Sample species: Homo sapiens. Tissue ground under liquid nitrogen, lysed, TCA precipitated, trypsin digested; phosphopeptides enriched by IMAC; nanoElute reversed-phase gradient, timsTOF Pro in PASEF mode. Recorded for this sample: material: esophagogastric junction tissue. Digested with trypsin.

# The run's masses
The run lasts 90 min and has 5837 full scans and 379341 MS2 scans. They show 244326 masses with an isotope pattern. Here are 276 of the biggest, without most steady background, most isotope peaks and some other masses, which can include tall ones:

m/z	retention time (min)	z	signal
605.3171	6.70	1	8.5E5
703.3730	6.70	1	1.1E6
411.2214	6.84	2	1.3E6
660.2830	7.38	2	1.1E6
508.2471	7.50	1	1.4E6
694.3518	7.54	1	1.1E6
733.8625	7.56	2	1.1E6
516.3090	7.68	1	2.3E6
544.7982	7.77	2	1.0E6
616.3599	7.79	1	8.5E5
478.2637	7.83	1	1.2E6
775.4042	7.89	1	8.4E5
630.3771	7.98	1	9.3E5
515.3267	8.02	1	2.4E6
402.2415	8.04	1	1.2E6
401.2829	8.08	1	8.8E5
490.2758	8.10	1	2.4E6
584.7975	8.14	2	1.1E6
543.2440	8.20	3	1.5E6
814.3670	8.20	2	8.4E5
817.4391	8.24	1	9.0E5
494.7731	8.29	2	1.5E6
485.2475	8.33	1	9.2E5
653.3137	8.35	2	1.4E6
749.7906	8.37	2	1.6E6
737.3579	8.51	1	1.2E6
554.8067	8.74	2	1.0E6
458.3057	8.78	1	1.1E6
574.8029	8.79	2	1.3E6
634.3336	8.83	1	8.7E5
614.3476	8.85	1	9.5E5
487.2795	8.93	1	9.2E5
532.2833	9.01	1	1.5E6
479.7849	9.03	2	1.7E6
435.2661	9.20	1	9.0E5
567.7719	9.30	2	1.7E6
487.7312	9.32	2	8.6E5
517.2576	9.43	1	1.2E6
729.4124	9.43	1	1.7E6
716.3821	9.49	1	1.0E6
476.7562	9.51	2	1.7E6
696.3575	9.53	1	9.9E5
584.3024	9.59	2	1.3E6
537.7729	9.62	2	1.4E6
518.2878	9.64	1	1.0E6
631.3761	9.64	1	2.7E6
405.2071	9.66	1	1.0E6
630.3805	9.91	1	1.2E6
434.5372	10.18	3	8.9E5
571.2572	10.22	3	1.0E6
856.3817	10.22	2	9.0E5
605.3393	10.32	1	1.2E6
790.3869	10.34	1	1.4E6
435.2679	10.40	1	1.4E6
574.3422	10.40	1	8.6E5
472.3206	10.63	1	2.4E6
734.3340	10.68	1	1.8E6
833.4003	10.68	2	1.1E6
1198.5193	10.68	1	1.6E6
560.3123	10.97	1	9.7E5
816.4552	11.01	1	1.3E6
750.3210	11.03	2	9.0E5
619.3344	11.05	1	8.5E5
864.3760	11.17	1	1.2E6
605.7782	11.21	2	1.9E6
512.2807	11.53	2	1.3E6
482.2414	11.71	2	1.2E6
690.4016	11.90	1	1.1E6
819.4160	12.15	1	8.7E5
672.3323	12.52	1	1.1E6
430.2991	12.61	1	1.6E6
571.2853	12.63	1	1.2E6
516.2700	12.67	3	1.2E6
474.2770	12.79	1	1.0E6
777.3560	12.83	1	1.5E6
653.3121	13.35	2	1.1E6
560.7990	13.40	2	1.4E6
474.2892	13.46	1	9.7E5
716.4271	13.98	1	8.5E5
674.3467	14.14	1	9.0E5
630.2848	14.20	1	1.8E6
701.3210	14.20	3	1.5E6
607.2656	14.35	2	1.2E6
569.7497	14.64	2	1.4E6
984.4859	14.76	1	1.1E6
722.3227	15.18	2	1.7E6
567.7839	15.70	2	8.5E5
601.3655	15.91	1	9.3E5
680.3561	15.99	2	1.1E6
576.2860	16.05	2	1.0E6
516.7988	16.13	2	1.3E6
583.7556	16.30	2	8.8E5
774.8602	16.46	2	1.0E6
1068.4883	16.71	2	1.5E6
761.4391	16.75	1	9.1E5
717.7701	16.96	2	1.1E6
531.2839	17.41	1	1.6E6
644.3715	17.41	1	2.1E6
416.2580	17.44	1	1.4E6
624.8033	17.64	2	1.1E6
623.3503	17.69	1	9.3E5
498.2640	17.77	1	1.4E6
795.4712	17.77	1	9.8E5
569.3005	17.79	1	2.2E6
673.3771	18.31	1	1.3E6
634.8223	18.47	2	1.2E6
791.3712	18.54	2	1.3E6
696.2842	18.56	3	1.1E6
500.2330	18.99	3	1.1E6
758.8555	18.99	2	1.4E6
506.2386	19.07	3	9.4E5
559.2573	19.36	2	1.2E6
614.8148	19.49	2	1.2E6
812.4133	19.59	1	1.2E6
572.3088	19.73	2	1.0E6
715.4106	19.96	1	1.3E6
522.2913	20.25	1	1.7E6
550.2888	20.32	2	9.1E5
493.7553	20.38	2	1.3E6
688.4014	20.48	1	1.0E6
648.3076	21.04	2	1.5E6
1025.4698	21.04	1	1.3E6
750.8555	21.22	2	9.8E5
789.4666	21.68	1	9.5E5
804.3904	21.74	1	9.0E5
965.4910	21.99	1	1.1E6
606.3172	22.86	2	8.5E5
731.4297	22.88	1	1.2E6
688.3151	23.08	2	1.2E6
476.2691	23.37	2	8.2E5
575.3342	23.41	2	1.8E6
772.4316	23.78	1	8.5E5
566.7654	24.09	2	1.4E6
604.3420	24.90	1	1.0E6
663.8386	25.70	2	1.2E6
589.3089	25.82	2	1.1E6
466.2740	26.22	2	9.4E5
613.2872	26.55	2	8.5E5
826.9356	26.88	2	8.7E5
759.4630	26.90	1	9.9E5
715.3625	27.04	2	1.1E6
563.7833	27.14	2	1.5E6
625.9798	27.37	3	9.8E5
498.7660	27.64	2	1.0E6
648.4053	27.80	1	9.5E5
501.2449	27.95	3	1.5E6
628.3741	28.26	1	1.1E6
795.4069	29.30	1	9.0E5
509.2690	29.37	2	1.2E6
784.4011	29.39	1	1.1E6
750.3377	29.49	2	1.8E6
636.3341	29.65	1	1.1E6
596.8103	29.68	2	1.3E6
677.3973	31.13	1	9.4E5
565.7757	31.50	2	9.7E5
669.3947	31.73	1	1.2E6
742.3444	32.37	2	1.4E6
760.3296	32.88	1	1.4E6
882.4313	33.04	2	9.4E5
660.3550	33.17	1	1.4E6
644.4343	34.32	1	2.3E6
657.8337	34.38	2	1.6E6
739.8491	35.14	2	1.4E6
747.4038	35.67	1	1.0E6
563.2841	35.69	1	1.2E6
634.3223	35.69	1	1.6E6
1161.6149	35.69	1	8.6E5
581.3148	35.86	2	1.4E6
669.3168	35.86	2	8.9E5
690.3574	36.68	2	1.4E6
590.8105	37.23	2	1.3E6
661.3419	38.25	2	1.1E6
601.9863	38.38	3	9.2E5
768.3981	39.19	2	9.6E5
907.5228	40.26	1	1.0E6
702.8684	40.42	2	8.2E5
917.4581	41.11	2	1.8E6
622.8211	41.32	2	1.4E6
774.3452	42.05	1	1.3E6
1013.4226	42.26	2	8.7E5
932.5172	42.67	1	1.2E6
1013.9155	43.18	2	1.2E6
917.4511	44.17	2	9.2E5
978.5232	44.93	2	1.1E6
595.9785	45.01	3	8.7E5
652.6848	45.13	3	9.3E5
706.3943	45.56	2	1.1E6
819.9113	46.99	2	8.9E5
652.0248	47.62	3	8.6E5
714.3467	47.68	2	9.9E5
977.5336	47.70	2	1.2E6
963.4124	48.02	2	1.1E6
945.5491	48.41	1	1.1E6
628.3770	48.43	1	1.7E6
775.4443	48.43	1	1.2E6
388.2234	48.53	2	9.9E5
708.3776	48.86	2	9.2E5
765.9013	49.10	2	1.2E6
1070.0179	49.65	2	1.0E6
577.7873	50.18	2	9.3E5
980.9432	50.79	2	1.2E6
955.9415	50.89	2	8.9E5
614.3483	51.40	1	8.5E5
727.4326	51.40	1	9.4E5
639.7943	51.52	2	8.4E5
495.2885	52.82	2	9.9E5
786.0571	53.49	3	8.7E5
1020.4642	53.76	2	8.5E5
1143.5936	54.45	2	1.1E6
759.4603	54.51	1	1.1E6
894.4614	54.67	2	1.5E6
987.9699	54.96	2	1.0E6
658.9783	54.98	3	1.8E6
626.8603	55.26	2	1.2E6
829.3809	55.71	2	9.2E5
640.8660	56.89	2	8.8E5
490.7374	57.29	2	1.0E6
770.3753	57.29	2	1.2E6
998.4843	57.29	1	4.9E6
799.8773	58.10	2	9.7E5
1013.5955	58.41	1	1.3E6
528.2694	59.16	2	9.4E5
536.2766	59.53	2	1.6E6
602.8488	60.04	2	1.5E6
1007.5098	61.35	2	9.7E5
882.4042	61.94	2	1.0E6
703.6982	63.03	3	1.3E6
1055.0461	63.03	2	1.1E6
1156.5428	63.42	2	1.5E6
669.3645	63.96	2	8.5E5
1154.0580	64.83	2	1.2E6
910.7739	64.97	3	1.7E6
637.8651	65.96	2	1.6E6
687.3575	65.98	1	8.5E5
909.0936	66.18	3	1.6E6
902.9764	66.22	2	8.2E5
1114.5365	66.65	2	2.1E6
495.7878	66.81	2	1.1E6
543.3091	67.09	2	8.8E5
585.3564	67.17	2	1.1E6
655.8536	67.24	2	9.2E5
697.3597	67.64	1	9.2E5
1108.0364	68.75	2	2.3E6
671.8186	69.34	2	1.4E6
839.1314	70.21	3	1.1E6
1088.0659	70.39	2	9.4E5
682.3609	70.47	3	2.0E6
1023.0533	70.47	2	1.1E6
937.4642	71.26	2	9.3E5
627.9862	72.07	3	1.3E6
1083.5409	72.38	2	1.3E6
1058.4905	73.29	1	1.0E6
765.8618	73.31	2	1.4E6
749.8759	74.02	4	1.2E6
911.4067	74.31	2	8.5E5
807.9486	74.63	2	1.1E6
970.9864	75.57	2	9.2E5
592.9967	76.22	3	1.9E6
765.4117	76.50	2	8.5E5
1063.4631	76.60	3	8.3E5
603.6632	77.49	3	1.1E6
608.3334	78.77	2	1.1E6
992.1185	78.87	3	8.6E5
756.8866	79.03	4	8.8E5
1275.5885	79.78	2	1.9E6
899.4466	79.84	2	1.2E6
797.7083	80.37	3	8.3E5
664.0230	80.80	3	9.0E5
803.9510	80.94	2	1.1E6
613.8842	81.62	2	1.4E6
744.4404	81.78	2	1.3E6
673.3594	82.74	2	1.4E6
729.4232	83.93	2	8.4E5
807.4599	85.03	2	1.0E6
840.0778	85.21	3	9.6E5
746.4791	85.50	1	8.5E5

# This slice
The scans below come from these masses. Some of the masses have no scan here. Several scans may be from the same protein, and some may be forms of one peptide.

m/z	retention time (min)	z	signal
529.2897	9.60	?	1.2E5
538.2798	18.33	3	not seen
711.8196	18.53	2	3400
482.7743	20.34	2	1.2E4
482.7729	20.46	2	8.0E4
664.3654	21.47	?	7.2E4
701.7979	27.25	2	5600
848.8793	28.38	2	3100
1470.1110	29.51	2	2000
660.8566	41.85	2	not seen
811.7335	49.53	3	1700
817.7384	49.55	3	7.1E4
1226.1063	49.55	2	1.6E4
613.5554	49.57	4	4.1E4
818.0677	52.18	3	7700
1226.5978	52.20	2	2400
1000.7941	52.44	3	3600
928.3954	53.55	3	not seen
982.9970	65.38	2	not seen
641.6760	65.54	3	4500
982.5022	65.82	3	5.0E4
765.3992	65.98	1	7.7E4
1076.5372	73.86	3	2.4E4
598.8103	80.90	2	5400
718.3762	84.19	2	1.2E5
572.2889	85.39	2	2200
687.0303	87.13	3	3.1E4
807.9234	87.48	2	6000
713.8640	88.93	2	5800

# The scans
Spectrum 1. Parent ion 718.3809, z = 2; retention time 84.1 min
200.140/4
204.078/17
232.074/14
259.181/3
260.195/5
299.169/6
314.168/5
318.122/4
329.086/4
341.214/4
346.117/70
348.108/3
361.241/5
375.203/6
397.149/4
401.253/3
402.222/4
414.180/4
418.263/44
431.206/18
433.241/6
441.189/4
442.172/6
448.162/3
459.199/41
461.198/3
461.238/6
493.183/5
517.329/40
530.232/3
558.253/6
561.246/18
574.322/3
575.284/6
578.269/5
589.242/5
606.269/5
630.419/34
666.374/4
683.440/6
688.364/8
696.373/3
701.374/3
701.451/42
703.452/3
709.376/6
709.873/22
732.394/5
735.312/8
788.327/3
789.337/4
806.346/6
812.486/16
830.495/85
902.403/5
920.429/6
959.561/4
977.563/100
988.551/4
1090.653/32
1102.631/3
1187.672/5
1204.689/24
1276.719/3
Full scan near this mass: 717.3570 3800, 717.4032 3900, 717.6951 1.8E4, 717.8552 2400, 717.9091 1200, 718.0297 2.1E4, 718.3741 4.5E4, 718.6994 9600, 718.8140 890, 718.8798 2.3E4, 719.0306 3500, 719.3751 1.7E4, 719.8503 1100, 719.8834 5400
Candidate: C[Carbamidomethyl]ANLFEALVGTLK
How sure: very strong
What each peak is: 204.078 is a2, 232.074 is b2, 260.195 is y2, 299.169 is internal ANL, 314.168 is internal EAL, 318.122 is a3, 329.086 is b3-NH3, 346.117 is b3, 361.241 is y3, 375.203 is internal NLF, 418.263 is y4, 431.206 is a4, 441.189 is b4-H2O, 442.172 is b4-NH3, 459.199 is b4, 461.238 is internal LFEA, 517.329 is y5, 589.242 is b5-NH3, 606.269 is b5, 630.419 is y6, 683.440 is y7-H2O, 701.451 is y7, 709.376 is parent-H2O++, 709.873 is parent-NH3++, 735.312 is b6, 788.327 is b7-H2O, 806.346 is b7, 812.486 is y8-H2O, 830.495 is y8, 902.403 is b8-NH3, 959.561 is y9-H2O, 977.563 is y9, 1090.653 is y10, 1187.672 is y11-NH3, 1204.689 is y11

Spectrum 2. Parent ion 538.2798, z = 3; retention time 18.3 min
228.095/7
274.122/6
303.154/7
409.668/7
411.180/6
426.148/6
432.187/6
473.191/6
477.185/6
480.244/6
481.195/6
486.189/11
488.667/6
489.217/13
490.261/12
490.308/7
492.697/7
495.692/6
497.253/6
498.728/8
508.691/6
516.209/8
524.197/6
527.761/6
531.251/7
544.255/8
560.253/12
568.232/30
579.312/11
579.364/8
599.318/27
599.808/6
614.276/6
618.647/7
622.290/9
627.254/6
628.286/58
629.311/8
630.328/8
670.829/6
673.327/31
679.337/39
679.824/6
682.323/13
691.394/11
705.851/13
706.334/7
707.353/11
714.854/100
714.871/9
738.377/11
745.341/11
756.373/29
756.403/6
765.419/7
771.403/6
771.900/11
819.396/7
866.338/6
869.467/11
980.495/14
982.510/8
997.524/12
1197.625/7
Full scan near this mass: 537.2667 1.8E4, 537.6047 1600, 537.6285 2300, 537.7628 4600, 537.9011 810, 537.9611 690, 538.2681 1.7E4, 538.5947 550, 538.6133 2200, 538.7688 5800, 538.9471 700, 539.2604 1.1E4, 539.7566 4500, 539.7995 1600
Candidate: AIAC[Carbamidomethyl]SLQIKPC[Carbamidomethyl]HSK
How sure: very strong
What each peak is: 432.187 is internal IAC[Carbamidomethyl]S, 490.261 is y8-H2O++, 599.318 is y10++, 628.286 is y5, 670.829 is y11-NH3++, 679.337 is y11++, 705.851 is y12-H2O++, 706.334 is y12-NH3++, 714.854 is y12++, 738.377 is y6-H2O, 756.373 is y6, 771.403 is y13++, 771.900 is y13++ 13C, 869.467 is y7, 980.495 is y8-NH3, 997.524 is y8, 1197.625 is y10

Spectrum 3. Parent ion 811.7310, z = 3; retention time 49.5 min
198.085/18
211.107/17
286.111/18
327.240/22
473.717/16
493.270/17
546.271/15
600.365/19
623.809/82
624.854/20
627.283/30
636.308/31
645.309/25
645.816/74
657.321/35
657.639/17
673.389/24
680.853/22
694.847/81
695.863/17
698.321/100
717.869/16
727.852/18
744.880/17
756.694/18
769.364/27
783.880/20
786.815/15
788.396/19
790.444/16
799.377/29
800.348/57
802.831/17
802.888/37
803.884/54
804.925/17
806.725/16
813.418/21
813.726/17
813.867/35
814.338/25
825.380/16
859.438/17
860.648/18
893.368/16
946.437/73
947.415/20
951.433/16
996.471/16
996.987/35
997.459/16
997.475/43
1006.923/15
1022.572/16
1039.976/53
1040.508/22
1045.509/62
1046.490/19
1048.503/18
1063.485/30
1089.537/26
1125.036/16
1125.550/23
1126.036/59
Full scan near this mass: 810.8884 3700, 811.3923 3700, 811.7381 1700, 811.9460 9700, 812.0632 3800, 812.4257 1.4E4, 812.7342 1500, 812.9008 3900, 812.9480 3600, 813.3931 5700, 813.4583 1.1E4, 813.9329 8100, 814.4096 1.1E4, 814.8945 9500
Candidate: ALGISPFHEHAEVVFTAND[Dehydrated]SGPR
How sure: very weak
Alternatives: ALGISPFHEHAEVVFTANDS[Dehydrated]GPR (very weak)
These differ only in where the modification sits.
What each peak is (first sequence): 473.717 is y9++, 627.283 is y6, 636.308 is b12-H2O++, 645.309 is b12++, 694.847 is b13++, 698.321 is y7, 799.377 is y8, 859.438 is b16-H2O++, 946.437 is y9, 996.471 is y18++, 1039.976 is y19++, 1045.509 is y10, 1089.537 is b10, 1125.036 is y21++

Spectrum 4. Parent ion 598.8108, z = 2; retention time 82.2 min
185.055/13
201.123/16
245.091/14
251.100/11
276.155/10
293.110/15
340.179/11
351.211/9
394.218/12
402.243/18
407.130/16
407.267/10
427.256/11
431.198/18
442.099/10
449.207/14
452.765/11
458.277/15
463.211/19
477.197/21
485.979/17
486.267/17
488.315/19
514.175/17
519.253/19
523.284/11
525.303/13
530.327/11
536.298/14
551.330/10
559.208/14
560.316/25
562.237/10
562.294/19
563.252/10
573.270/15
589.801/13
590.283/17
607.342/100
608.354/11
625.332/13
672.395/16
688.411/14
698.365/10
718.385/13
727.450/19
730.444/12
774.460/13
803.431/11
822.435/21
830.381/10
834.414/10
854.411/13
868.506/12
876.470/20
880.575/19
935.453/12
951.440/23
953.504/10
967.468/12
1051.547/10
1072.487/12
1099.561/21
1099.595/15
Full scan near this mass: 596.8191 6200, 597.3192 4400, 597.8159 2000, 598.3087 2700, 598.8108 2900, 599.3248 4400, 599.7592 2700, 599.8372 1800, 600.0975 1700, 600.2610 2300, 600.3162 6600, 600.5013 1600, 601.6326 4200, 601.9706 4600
Candidate: VN[Deamidated]DFLAEIFK
How sure: weak
What each peak is: 407.267 is y3, 477.197 is b4, 536.298 is y4, 589.801 is parent-H2O++, 590.283 is b5, 607.342 is y5

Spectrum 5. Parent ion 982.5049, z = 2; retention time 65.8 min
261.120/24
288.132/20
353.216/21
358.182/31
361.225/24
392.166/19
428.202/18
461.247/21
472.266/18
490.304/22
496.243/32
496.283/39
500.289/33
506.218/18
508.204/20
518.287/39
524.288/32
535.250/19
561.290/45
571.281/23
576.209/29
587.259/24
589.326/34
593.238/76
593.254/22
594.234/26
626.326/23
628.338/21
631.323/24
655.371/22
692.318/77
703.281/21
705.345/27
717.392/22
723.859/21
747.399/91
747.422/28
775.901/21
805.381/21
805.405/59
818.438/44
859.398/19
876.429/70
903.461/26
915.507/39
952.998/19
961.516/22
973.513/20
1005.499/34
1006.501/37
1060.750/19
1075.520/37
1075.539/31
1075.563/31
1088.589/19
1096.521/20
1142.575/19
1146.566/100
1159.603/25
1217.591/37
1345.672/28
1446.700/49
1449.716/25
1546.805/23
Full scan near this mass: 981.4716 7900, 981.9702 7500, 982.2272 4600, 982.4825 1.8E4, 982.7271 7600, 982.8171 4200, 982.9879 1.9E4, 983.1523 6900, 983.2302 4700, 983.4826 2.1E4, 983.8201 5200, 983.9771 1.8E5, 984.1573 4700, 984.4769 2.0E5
Candidate: GTFLVTQAAAQALVSNGC[Carbamidomethyl]R
How sure: very strong
What each peak is: 288.132 is b3-H2O, 392.166 is y3, 500.289 is b5-H2O, 506.218 is y4, 576.209 is y5-NH3, 593.238 is y5, 692.318 is y6, 723.859 is y14++, 747.399 is b7, 805.405 is y7, 818.438 is b8, 859.398 is y8-NH3, 876.429 is y8, 903.461 is y17++, 973.513 is parent-H2O++, 1075.539 is y10, 1088.589 is b11, 1142.575 is b12-NH3, 1146.566 is y11, 1159.603 is b12, 1217.591 is y12, 1345.672 is y13, 1446.700 is y14

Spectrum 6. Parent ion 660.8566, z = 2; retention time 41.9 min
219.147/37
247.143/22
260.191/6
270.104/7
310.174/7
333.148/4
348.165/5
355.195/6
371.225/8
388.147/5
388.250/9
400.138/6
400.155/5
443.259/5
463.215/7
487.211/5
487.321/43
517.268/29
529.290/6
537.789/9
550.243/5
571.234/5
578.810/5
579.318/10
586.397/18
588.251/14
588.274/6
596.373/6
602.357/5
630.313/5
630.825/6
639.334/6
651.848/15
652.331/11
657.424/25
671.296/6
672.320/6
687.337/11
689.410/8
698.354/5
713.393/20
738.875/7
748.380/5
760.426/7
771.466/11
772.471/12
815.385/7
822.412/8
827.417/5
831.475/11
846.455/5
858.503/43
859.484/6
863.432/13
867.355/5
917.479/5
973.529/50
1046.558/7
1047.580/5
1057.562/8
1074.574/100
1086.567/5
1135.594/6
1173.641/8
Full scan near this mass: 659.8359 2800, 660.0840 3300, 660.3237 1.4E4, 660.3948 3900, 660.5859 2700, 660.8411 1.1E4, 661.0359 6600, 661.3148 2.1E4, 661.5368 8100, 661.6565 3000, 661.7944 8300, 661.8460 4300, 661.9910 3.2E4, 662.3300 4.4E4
Candidate: FVTDSNAVVQLK
How sure: very strong
What each peak is: 219.147 is a2, 247.143 is b2, 260.191 is y2, 371.225 is y3-NH3, 388.250 is y3, 463.215 is b4, 487.321 is y4, 537.789 is y10++, 550.243 is b5, 578.810 is y11-NH3++, 586.397 is y5, 651.848 is parent-H2O++, 657.424 is y6, 771.466 is y7, 858.503 is y8, 973.529 is y9, 1074.574 is y10, 1173.641 is y11

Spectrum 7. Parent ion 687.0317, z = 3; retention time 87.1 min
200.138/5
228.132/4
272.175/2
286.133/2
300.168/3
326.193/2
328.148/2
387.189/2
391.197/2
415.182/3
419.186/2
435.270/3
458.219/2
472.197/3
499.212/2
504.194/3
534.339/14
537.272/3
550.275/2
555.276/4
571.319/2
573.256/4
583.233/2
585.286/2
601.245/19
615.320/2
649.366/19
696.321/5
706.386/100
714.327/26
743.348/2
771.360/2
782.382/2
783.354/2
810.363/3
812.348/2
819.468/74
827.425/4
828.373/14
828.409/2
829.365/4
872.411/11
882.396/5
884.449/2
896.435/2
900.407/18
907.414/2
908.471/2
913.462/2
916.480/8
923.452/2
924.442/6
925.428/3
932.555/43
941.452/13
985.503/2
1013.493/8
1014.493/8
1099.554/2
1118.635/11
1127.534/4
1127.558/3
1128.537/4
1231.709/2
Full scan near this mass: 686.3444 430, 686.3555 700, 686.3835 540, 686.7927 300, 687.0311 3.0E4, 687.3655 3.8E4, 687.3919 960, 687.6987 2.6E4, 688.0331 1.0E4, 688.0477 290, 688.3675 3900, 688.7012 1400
Candidate: unknown

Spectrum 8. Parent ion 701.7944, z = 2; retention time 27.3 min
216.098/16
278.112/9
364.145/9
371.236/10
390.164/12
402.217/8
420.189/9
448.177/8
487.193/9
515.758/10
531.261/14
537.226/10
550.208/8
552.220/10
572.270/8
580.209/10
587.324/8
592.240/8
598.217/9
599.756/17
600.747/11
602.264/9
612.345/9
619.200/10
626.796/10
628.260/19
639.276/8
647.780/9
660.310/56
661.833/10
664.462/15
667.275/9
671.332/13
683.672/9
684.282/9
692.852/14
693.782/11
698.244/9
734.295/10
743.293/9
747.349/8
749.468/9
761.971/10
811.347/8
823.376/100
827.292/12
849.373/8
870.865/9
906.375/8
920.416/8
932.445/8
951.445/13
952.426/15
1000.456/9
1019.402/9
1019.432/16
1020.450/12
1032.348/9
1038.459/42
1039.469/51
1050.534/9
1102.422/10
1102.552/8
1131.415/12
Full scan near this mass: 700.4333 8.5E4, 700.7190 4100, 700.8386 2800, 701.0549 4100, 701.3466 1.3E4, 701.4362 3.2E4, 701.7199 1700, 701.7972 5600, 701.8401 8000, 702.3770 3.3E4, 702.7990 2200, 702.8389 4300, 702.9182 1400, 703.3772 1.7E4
Candidate: FGC[Carbamidomethyl]SQYEC[Carbamidomethyl]VPR
How sure: very strong
What each peak is: 371.236 is y3, 531.261 is y4, 552.220 is a5, 580.209 is b5, 599.756 is y9++, 628.260 is y10++, 660.310 is y5, 743.293 is b6, 823.376 is y6, 951.445 is y7, 1020.450 is y8-H2O, 1032.348 is b8, 1038.459 is y8, 1039.469 is y8 13C, 1131.415 is b9

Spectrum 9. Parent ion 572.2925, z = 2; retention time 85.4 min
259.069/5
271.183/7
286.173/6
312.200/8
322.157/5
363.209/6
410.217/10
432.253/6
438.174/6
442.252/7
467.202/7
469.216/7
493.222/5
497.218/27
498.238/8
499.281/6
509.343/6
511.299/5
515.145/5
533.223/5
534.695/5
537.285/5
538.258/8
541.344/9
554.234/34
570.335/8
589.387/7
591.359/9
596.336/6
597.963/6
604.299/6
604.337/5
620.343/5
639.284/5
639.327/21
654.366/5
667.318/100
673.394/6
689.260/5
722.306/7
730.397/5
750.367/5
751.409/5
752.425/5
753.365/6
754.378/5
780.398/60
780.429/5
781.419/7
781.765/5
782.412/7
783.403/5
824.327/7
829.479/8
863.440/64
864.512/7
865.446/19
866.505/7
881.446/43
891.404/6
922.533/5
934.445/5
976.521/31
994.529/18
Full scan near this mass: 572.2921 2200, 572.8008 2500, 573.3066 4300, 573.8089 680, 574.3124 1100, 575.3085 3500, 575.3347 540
Candidate: DLMHGLITLM
How sure: very strong
What each peak is: 469.216 is a4, 497.218 is b4, 554.234 is b5, 639.327 is a6, 667.318 is b6, 780.398 is b7, 863.440 is b8-H2O, 881.446 is b8, 976.521 is b9-H2O, 994.529 is b9

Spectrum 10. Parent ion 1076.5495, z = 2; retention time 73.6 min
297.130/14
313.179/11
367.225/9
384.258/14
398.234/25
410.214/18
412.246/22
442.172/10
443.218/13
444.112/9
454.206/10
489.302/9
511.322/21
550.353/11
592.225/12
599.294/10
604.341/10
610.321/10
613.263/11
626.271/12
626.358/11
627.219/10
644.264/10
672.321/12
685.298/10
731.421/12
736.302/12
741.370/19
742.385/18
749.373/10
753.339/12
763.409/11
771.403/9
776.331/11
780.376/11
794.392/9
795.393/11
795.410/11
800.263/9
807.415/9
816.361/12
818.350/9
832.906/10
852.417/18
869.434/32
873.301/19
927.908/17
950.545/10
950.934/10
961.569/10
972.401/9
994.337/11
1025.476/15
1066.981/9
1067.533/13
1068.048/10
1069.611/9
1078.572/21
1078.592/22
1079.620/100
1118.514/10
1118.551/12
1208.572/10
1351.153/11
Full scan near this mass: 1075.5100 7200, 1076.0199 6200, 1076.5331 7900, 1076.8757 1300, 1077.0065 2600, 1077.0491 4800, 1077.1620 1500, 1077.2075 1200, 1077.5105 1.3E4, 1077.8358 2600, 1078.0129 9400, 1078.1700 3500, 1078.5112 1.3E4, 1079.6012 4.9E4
Candidate: LAQVVDDGAFTAGLAQVSFDK
How sure: strong
What each peak is: 511.322 is b5, 626.358 is b6, 741.370 is b7, 780.376 is b8-H2O, 794.392 is y7, 852.417 is b9-NH3, 869.434 is b9, 1067.533 is parent-H2O++, 1068.048 is parent-NH3++

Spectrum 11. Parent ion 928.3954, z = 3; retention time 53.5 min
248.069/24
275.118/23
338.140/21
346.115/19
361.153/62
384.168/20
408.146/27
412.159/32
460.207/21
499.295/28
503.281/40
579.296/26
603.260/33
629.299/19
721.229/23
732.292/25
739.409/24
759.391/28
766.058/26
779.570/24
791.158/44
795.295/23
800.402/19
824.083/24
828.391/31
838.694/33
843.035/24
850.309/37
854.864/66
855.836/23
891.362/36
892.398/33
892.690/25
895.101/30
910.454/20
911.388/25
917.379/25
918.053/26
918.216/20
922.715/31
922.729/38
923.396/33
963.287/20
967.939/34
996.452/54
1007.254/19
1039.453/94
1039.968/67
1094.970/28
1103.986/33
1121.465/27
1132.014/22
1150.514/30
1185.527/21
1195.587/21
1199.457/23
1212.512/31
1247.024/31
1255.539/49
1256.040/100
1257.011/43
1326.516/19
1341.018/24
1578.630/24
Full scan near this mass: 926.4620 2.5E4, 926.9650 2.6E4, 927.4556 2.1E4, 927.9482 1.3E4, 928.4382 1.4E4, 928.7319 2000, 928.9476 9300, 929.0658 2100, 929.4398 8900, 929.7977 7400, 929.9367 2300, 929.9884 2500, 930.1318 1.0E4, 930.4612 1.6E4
Candidate: IC[Carbamidomethyl]SC[Carbamidomethyl]GQSGLLENC[Carbamidomethyl]MEMHC[Carbamidomethyl]IDLQK
How sure: strong
What each peak is: 346.115 is internal C[Carbamidomethyl]GQ, 361.153 is b3, 503.281 is y4, 850.309 is b8, 922.715 is parent-NH3+++, 1039.453 is y17++, 1094.970 is y18-NH3++, 1132.014 is y19++, 1247.024 is y21-NH3++, 1255.539 is y21++, 1256.040 is y21++ 13C, 1578.630 is y12

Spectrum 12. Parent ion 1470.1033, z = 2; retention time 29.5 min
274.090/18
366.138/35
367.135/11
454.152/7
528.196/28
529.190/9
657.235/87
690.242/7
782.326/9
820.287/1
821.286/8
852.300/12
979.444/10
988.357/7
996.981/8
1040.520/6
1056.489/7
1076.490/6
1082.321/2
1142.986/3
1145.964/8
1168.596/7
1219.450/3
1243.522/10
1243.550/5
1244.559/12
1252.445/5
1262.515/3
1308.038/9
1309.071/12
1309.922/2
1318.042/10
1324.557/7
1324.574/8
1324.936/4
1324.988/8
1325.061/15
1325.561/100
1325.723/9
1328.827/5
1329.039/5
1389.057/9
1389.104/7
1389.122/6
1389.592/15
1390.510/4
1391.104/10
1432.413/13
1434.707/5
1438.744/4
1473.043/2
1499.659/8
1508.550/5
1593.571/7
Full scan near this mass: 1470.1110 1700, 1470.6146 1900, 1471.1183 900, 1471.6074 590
Candidate: unidentified

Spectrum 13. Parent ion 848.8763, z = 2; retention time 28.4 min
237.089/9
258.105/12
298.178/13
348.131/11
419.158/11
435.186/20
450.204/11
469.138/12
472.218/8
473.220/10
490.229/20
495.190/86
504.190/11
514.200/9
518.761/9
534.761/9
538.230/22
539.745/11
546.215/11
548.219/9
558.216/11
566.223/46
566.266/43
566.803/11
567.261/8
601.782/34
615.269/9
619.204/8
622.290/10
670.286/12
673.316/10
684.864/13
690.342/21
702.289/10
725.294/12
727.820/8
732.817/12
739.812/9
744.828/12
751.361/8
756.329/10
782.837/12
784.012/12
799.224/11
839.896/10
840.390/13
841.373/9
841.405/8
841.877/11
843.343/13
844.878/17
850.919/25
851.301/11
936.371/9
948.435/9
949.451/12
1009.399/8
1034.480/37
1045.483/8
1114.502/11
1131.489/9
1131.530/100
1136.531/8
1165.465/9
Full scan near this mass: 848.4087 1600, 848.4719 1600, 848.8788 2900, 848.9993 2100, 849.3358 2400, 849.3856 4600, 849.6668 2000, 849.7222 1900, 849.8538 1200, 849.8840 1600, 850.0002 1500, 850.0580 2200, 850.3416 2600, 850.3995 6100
Candidate: SMEFAPSEGAGTQDAAK
How sure: strong
What each peak is: 258.105 is internal EGA, 495.190 is b4, 538.230 is a5, 548.219 is b5-H2O, 566.223 is b5, 566.266 is y12++, 601.782 is y13++, 673.316 is y7-NH3, 690.342 is y7, 936.371 is b9, 1034.480 is y11, 1114.502 is y12-NH3, 1131.530 is y12, 1165.465 is b12

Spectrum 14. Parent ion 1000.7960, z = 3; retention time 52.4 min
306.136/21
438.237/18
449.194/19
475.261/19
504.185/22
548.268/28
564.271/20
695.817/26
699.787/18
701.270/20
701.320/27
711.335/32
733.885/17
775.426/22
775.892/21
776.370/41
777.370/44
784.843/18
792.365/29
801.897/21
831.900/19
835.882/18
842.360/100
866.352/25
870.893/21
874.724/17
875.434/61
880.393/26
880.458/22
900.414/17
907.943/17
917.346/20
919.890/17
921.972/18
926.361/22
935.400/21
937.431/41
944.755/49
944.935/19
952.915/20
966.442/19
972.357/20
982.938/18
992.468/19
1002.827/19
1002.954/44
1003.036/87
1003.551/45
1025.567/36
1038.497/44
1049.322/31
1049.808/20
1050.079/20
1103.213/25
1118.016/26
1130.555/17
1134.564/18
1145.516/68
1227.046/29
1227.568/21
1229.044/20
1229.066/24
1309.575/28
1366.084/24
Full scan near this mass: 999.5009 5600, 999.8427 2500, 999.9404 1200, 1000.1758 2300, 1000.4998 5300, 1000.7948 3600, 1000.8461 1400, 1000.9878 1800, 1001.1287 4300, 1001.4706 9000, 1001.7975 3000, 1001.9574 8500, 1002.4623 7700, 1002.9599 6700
Candidate: VAVDYYGDC[Carbamidomethyl]QAVGVLSEHSSVAEC[Carbamidomethyl]ASVK
How sure: weak
What each peak is: 548.268 is b5, 564.271 is y5, 695.817 is y13++, 711.335 is b6, 801.897 is y15++, 1145.516 is y22++, 1227.046 is y23++, 1366.084 is y25++

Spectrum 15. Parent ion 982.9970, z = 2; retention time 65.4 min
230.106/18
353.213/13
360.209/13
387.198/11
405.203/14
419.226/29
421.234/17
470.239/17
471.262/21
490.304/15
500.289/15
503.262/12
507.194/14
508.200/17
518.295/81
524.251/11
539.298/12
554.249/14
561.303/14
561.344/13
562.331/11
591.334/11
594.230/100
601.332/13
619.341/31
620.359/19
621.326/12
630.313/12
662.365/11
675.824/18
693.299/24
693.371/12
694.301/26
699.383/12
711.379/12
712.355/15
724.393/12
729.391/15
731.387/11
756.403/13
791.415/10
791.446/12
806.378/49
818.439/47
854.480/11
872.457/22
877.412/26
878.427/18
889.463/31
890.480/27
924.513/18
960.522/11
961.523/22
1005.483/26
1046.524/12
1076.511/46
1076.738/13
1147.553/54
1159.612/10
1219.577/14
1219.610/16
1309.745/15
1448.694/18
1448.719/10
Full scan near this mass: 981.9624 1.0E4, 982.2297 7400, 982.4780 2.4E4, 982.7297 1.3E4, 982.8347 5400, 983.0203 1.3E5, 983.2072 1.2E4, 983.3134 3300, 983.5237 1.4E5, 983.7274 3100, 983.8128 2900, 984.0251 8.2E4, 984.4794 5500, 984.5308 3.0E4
Compared with scan 5, this peptide measures about 0.98 Da heavier. Shared peaks include scan 5's b8 and b12. Shifted by that mass: scan 5's y4 to 507.194, y5 to 594.230, y6 to 693.299, y7 to 806.378, y8 to 877.412.
Candidate: GTFLVTQAAAQALVSN[Deamidated]GC[Carbamidomethyl]R
How sure: strong
What each peak is: 419.226 is b4, 500.289 is b5-H2O, 507.194 is y4, 518.295 is b5, 594.230 is y5, 601.332 is b6-H2O, 619.341 is b6, 693.299 is y6, 729.391 is b7-H2O, 806.378 is y7, 818.439 is b8, 872.457 is b9-NH3, 877.412 is y8, 889.463 is b9, 960.522 is b10, 1005.483 is y9, 1076.511 is y10, 1147.553 is y11, 1159.612 is b12

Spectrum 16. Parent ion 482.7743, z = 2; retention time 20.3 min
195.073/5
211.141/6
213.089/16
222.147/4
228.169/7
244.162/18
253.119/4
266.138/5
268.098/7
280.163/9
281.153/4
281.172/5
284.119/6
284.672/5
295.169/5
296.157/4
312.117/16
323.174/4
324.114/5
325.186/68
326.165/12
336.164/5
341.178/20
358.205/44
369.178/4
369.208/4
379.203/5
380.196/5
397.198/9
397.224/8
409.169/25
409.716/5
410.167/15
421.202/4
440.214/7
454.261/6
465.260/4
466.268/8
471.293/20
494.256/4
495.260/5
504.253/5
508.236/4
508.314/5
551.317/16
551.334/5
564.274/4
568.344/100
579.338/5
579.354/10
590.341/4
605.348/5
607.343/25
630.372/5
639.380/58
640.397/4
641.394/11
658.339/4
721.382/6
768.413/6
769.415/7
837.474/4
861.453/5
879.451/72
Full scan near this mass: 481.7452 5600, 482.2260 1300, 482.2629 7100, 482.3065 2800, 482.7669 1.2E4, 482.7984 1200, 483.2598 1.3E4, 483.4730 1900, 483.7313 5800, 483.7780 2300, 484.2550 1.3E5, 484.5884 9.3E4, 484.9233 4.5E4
Candidate: unknown

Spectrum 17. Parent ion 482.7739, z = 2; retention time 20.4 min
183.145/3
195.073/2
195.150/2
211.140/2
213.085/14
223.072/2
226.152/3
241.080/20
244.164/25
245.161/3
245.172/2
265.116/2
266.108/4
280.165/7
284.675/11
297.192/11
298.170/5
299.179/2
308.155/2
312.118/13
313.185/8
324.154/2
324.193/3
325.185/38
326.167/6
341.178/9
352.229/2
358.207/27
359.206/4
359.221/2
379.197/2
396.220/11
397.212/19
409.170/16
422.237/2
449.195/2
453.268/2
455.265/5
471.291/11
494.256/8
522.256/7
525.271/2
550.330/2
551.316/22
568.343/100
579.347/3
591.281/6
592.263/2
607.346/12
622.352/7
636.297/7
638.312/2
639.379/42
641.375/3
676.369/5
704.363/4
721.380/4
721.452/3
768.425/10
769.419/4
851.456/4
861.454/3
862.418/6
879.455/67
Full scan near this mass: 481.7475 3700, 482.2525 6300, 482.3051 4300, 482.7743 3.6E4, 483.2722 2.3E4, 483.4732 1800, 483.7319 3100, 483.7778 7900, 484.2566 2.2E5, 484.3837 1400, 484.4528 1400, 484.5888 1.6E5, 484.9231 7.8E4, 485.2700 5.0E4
Candidate: not identified

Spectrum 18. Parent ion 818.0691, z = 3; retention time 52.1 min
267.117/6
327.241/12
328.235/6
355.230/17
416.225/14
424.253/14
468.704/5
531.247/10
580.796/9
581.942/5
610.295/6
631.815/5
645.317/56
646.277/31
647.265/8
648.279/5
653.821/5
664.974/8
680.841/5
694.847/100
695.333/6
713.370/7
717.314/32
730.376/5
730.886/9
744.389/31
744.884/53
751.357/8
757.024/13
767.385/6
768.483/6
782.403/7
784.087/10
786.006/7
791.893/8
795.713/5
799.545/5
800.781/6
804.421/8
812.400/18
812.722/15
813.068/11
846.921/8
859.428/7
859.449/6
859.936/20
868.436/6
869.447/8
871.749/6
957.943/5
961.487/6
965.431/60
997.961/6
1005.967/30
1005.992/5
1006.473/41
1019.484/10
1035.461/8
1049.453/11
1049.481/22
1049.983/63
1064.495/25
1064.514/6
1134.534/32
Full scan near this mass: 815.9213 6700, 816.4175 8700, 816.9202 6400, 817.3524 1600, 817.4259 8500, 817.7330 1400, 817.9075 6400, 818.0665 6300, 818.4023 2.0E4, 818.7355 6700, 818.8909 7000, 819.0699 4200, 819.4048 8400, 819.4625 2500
Candidate: ALGISPFHEHAEVVFTAN[Deamidated]DSGPR
How sure: very strong
What each peak is: 355.230 is b4, 416.225 is y4, 424.253 is b5-H2O, 531.247 is y5, 580.796 is b11++, 645.317 is b12++, 646.277 is y6, 694.847 is b13++, 717.314 is y7, 744.389 is b14++, 744.884 is b14++ 13C, 812.400 is parent-NH3+++, 868.436 is b16++, 965.431 is y9, 1005.967 is y18++, 1006.473 is y18++ 13C, 1049.481 is y19++, 1064.495 is y10, 1134.534 is y21++

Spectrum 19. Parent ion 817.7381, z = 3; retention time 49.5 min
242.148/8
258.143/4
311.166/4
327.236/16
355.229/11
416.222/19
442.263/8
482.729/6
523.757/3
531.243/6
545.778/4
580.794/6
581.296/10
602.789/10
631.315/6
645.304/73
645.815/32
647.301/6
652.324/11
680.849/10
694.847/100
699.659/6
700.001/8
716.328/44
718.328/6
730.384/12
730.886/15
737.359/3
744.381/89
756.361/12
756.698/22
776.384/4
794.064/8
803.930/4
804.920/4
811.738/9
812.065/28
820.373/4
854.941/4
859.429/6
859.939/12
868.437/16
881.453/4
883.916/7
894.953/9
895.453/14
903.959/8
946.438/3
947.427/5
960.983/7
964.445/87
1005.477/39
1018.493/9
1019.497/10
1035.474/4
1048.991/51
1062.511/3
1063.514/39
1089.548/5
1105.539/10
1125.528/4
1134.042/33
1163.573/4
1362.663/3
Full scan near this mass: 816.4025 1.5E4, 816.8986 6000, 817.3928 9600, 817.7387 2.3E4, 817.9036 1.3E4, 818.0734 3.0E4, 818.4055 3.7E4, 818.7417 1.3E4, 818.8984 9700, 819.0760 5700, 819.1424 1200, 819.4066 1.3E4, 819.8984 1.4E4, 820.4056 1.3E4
Relative to scan 18, this peptide measures about 0.99 Da lighter. The peaks in common include scan 18's b4, b11++, b13++, b14++, b16++, y4 and y5. Shifted by that mass, divided by the ion's charge: that scan's y7 to 716.328, y9 to 964.445, y10 to 1063.514, y18++ to 1005.477, y19++ to 1048.991.
Candidate: ALGISPFHEHAEVVFTANDSGPR
How sure: very strong
What each peak is: 242.148 is b3, 258.143 is internal GIS, 327.236 is a4, 355.229 is b4, 416.222 is y4, 442.263 is b5, 482.729 is y9++, 523.757 is y10-NH3++, 531.243 is y5, 580.794 is b11++, 645.304 is y6, 694.847 is b13++, 716.328 is y7, 737.359 is y20+++, 744.381 is b14++, 756.361 is y21+++, 756.698 is y21+++ 13C, 811.738 is parent-H2O+++, 812.065 is parent-NH3+++, 859.429 is b16-H2O++, 868.437 is b16++, 894.953 is b17-H2O++, 895.453 is b17-H2O++ 13C, 903.959 is b17++, 946.438 is y9-H2O, 947.427 is y9-NH3, 960.983 is b18++, 964.445 is y9, 1005.477 is y18++, 1018.493 is b19++, 1048.991 is y19++, 1063.514 is y10, 1089.548 is b10, 1105.539 is y20++, 1125.528 is y21-NH3++, 1134.042 is y21++, 1362.663 is y13

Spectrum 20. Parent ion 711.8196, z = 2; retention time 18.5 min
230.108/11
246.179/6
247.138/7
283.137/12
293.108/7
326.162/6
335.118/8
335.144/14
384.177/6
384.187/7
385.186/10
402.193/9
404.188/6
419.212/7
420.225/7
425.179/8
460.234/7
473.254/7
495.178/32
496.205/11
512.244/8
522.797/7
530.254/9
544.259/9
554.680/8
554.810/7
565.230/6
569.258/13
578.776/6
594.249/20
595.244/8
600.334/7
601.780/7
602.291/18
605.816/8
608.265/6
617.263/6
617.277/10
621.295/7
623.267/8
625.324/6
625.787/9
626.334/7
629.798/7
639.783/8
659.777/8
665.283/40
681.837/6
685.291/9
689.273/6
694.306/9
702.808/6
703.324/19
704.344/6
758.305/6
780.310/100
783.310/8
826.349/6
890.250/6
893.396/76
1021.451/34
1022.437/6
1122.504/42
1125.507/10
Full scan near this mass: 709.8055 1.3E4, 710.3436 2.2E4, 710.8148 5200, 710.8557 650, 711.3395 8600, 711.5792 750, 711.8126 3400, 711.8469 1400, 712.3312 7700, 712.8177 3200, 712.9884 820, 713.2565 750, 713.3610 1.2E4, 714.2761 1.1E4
Candidate: ATQTQIDAVC[Carbamidomethyl]C[Carbamidomethyl]R
How sure: very strong
What each peak is: 283.137 is b3-H2O, 335.144 is y2, 384.187 is b4-H2O, 402.193 is b4, 495.178 is y3, 512.244 is b5-H2O, 530.254 is b5, 594.249 is y4, 617.277 is y10-NH3++, 625.324 is b6-H2O, 625.787 is y10++, 665.283 is y5, 702.808 is parent-H2O++, 703.324 is parent-NH3++, 780.310 is y6, 893.396 is y7, 1021.451 is y8, 1122.504 is y9

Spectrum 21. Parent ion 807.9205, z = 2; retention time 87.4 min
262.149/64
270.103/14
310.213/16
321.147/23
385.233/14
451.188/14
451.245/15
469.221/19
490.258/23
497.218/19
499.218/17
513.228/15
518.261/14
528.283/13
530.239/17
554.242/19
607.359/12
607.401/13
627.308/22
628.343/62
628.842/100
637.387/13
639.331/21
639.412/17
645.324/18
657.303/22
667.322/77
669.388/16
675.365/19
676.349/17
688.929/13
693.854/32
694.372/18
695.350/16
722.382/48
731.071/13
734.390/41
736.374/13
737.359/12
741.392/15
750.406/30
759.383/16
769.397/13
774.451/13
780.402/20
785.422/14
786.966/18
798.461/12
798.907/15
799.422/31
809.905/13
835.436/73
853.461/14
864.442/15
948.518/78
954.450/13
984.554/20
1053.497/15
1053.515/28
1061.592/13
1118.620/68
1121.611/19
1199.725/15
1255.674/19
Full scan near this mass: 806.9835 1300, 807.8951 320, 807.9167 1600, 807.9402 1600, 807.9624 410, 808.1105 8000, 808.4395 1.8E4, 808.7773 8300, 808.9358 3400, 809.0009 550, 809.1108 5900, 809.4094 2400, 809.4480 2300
Relative to scan 9, this peptide measures about 471.26 Da heavier. Recurring here: scan 9's b4, b5, b6 and b7.
Candidate: DLMHGLITLMLDSR
How sure: very strong
What each peak is: 262.149 is y2, 469.221 is a4, 490.258 is y4, 497.218 is b4, 554.242 is b5, 628.343 is y11++, 667.322 is b6, 693.854 is y12++, 734.390 is y6, 741.392 is y13-H2O++, 750.406 is y13++, 780.402 is b7, 798.907 is parent-H2O++, 799.422 is parent-NH3++, 835.436 is y7, 948.518 is y8, 1061.592 is y9, 1118.620 is y10, 1255.674 is y11

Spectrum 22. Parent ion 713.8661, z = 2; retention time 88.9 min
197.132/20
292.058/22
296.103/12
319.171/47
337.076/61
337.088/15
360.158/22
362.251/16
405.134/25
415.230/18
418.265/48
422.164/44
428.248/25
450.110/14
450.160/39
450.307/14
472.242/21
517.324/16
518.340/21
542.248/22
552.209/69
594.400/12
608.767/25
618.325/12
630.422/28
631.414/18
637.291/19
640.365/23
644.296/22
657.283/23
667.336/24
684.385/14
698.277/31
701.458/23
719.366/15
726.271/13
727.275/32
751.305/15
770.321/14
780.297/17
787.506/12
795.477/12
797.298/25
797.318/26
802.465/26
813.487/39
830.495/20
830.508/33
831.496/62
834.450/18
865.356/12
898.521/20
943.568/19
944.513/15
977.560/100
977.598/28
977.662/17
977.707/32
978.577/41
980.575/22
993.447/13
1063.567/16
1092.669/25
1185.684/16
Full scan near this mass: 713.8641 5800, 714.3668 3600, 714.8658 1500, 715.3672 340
Compared with scan 1, this peptide measures about 9.03 Da lighter. Recurring here: that scan's y4, y5, y6, y7, y8 and y9. Shifted by that mass: that scan's b4 to 450.160, b6 to 726.271, b7 to 797.318.
Candidate: C[Trioxidation]ANLFEALVGTLK
How sure: strong
What each peak is: 337.076 is b3, 418.265 is y4, 450.160 is b4, 517.324 is y5, 630.422 is y6, 698.277 is a6, 701.458 is y7, 726.271 is b6, 780.297 is b7-NH3, 797.318 is b7, 813.487 is y8-NH3, 830.495 is y8, 977.560 is y9

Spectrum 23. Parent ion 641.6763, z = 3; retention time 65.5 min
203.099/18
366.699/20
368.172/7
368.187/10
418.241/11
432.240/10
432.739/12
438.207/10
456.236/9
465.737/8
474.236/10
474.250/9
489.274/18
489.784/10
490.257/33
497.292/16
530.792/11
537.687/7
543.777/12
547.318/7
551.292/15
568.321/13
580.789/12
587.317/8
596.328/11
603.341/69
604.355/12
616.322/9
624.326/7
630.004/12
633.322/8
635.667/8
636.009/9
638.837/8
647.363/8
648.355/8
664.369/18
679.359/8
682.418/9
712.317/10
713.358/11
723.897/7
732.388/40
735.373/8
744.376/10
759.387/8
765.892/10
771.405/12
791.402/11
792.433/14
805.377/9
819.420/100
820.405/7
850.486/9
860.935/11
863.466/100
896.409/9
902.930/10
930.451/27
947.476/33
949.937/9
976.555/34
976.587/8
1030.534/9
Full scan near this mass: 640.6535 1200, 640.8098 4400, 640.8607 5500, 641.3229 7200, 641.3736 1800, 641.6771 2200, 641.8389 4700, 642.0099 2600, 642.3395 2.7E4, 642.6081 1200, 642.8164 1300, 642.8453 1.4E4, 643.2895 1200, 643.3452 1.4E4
Candidate: LAQHTLQALQSELDSLR
How sure: very strong
What each peak is: 366.699 is y6++, 432.240 is b8++, 438.207 is internal AQHT, 465.737 is y8-NH3++, 474.250 is y8++, 490.257 is y4, 530.792 is y9++, 551.292 is b5, 587.317 is b11-H2O++, 596.328 is b11++, 603.341 is y5, 635.667 is parent-H2O+++, 636.009 is parent-NH3+++, 664.369 is b6, 732.388 is y6, 765.892 is b14-H2O++, 792.433 is b7, 819.420 is y7, 863.466 is b8, 930.451 is y8-NH3, 947.476 is y8, 976.555 is b9

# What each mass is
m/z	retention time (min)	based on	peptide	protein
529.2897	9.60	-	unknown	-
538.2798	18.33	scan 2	AIAC[Carbamidomethyl]SLQIKPC[Carbamidomethyl]HSK	RECK
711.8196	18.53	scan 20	ATQTQIDAVC[Carbamidomethyl]C[Carbamidomethyl]R	HEATR5A
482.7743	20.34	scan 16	unknown	-
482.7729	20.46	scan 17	unknown	-
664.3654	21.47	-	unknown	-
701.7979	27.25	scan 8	FGC[Carbamidomethyl]SQYEC[Carbamidomethyl]VPR	RECK
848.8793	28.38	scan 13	SMEFAPSEGAGTQDAAK	CUX1
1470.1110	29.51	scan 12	unknown	-
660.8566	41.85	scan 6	FVTDSNAVVQLK	CKAP5
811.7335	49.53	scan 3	ALGISPFHEHAEVVFTAND[Dehydrated]SGPR (only a guess)	TTR, if the peptide is right
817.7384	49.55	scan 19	ALGISPFHEHAEVVFTANDSGPR	TTR
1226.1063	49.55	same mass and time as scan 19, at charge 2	ALGISPFHEHAEVVFTANDSGPR	TTR
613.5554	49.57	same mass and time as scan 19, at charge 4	ALGISPFHEHAEVVFTANDSGPR	TTR
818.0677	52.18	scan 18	ALGISPFHEHAEVVFTAN[Deamidated]DSGPR	TTR
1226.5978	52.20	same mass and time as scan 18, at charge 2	ALGISPFHEHAEVVFTAN[Deamidated]DSGPR	TTR
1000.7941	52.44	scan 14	VAVDYYGDC[Carbamidomethyl]QAVGVLSEHSSVAEC[Carbamidomethyl]ASVK (uncertain)	RECK, if the peptide is right
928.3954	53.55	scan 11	IC[Carbamidomethyl]SC[Carbamidomethyl]GQSGLLENC[Carbamidomethyl]MEMHC[Carbamidomethyl]IDLQK	RECK
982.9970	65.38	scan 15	GTFLVTQAAAQALVSN[Deamidated]GC[Carbamidomethyl]R	HSD17B8
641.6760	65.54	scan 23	LAQHTLQALQSELDSLR	CUX1
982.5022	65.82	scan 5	GTFLVTQAAAQALVSNGC[Carbamidomethyl]R	HSD17B8
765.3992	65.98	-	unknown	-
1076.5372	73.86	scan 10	LAQVVDDGAFTAGLAQVSFDK	HEATR5A
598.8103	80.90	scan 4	VN[Deamidated]DFLAEIFK (uncertain)	CKAP5, if the peptide is right
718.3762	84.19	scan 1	C[Carbamidomethyl]ANLFEALVGTLK	ABRACL
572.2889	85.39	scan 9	DLMHGLITLM	CKAP5
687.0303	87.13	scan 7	unknown	-
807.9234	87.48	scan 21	DLMHGLITLMLDSR	CKAP5
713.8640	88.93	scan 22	C[Trioxidation]ANLFEALVGTLK	ABRACL

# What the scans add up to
- Scans 2, 8 and 11: 3 peptides of Reversion-inducing cysteine-rich protein with Kazal motifs (RECK, O95980). These scans cover residues 412-425, 557-579 and 702-712 of its 971 residues. Scan 14 may belong here too.
- Scans 6, 9 and 21: 3 peptides of Cytoskeleton-associated protein 5 (CKAP5, Q14008). These scans cover residues 56-67 and 1641-1654 of its 2032 residues. Scan 4 may belong here too.
- Scans 10 and 20: 2 peptides of HEAT repeat-containing protein 5A (HEATR5A, Q86XA9). These scans cover residues 341-352 and 877-897 of its 2040 residues.
- Scans 13 and 23: 2 peptides of Protein CASP (CUX1, Q13948). These scans cover residues 374-390 and 525-541 of its 678 residues.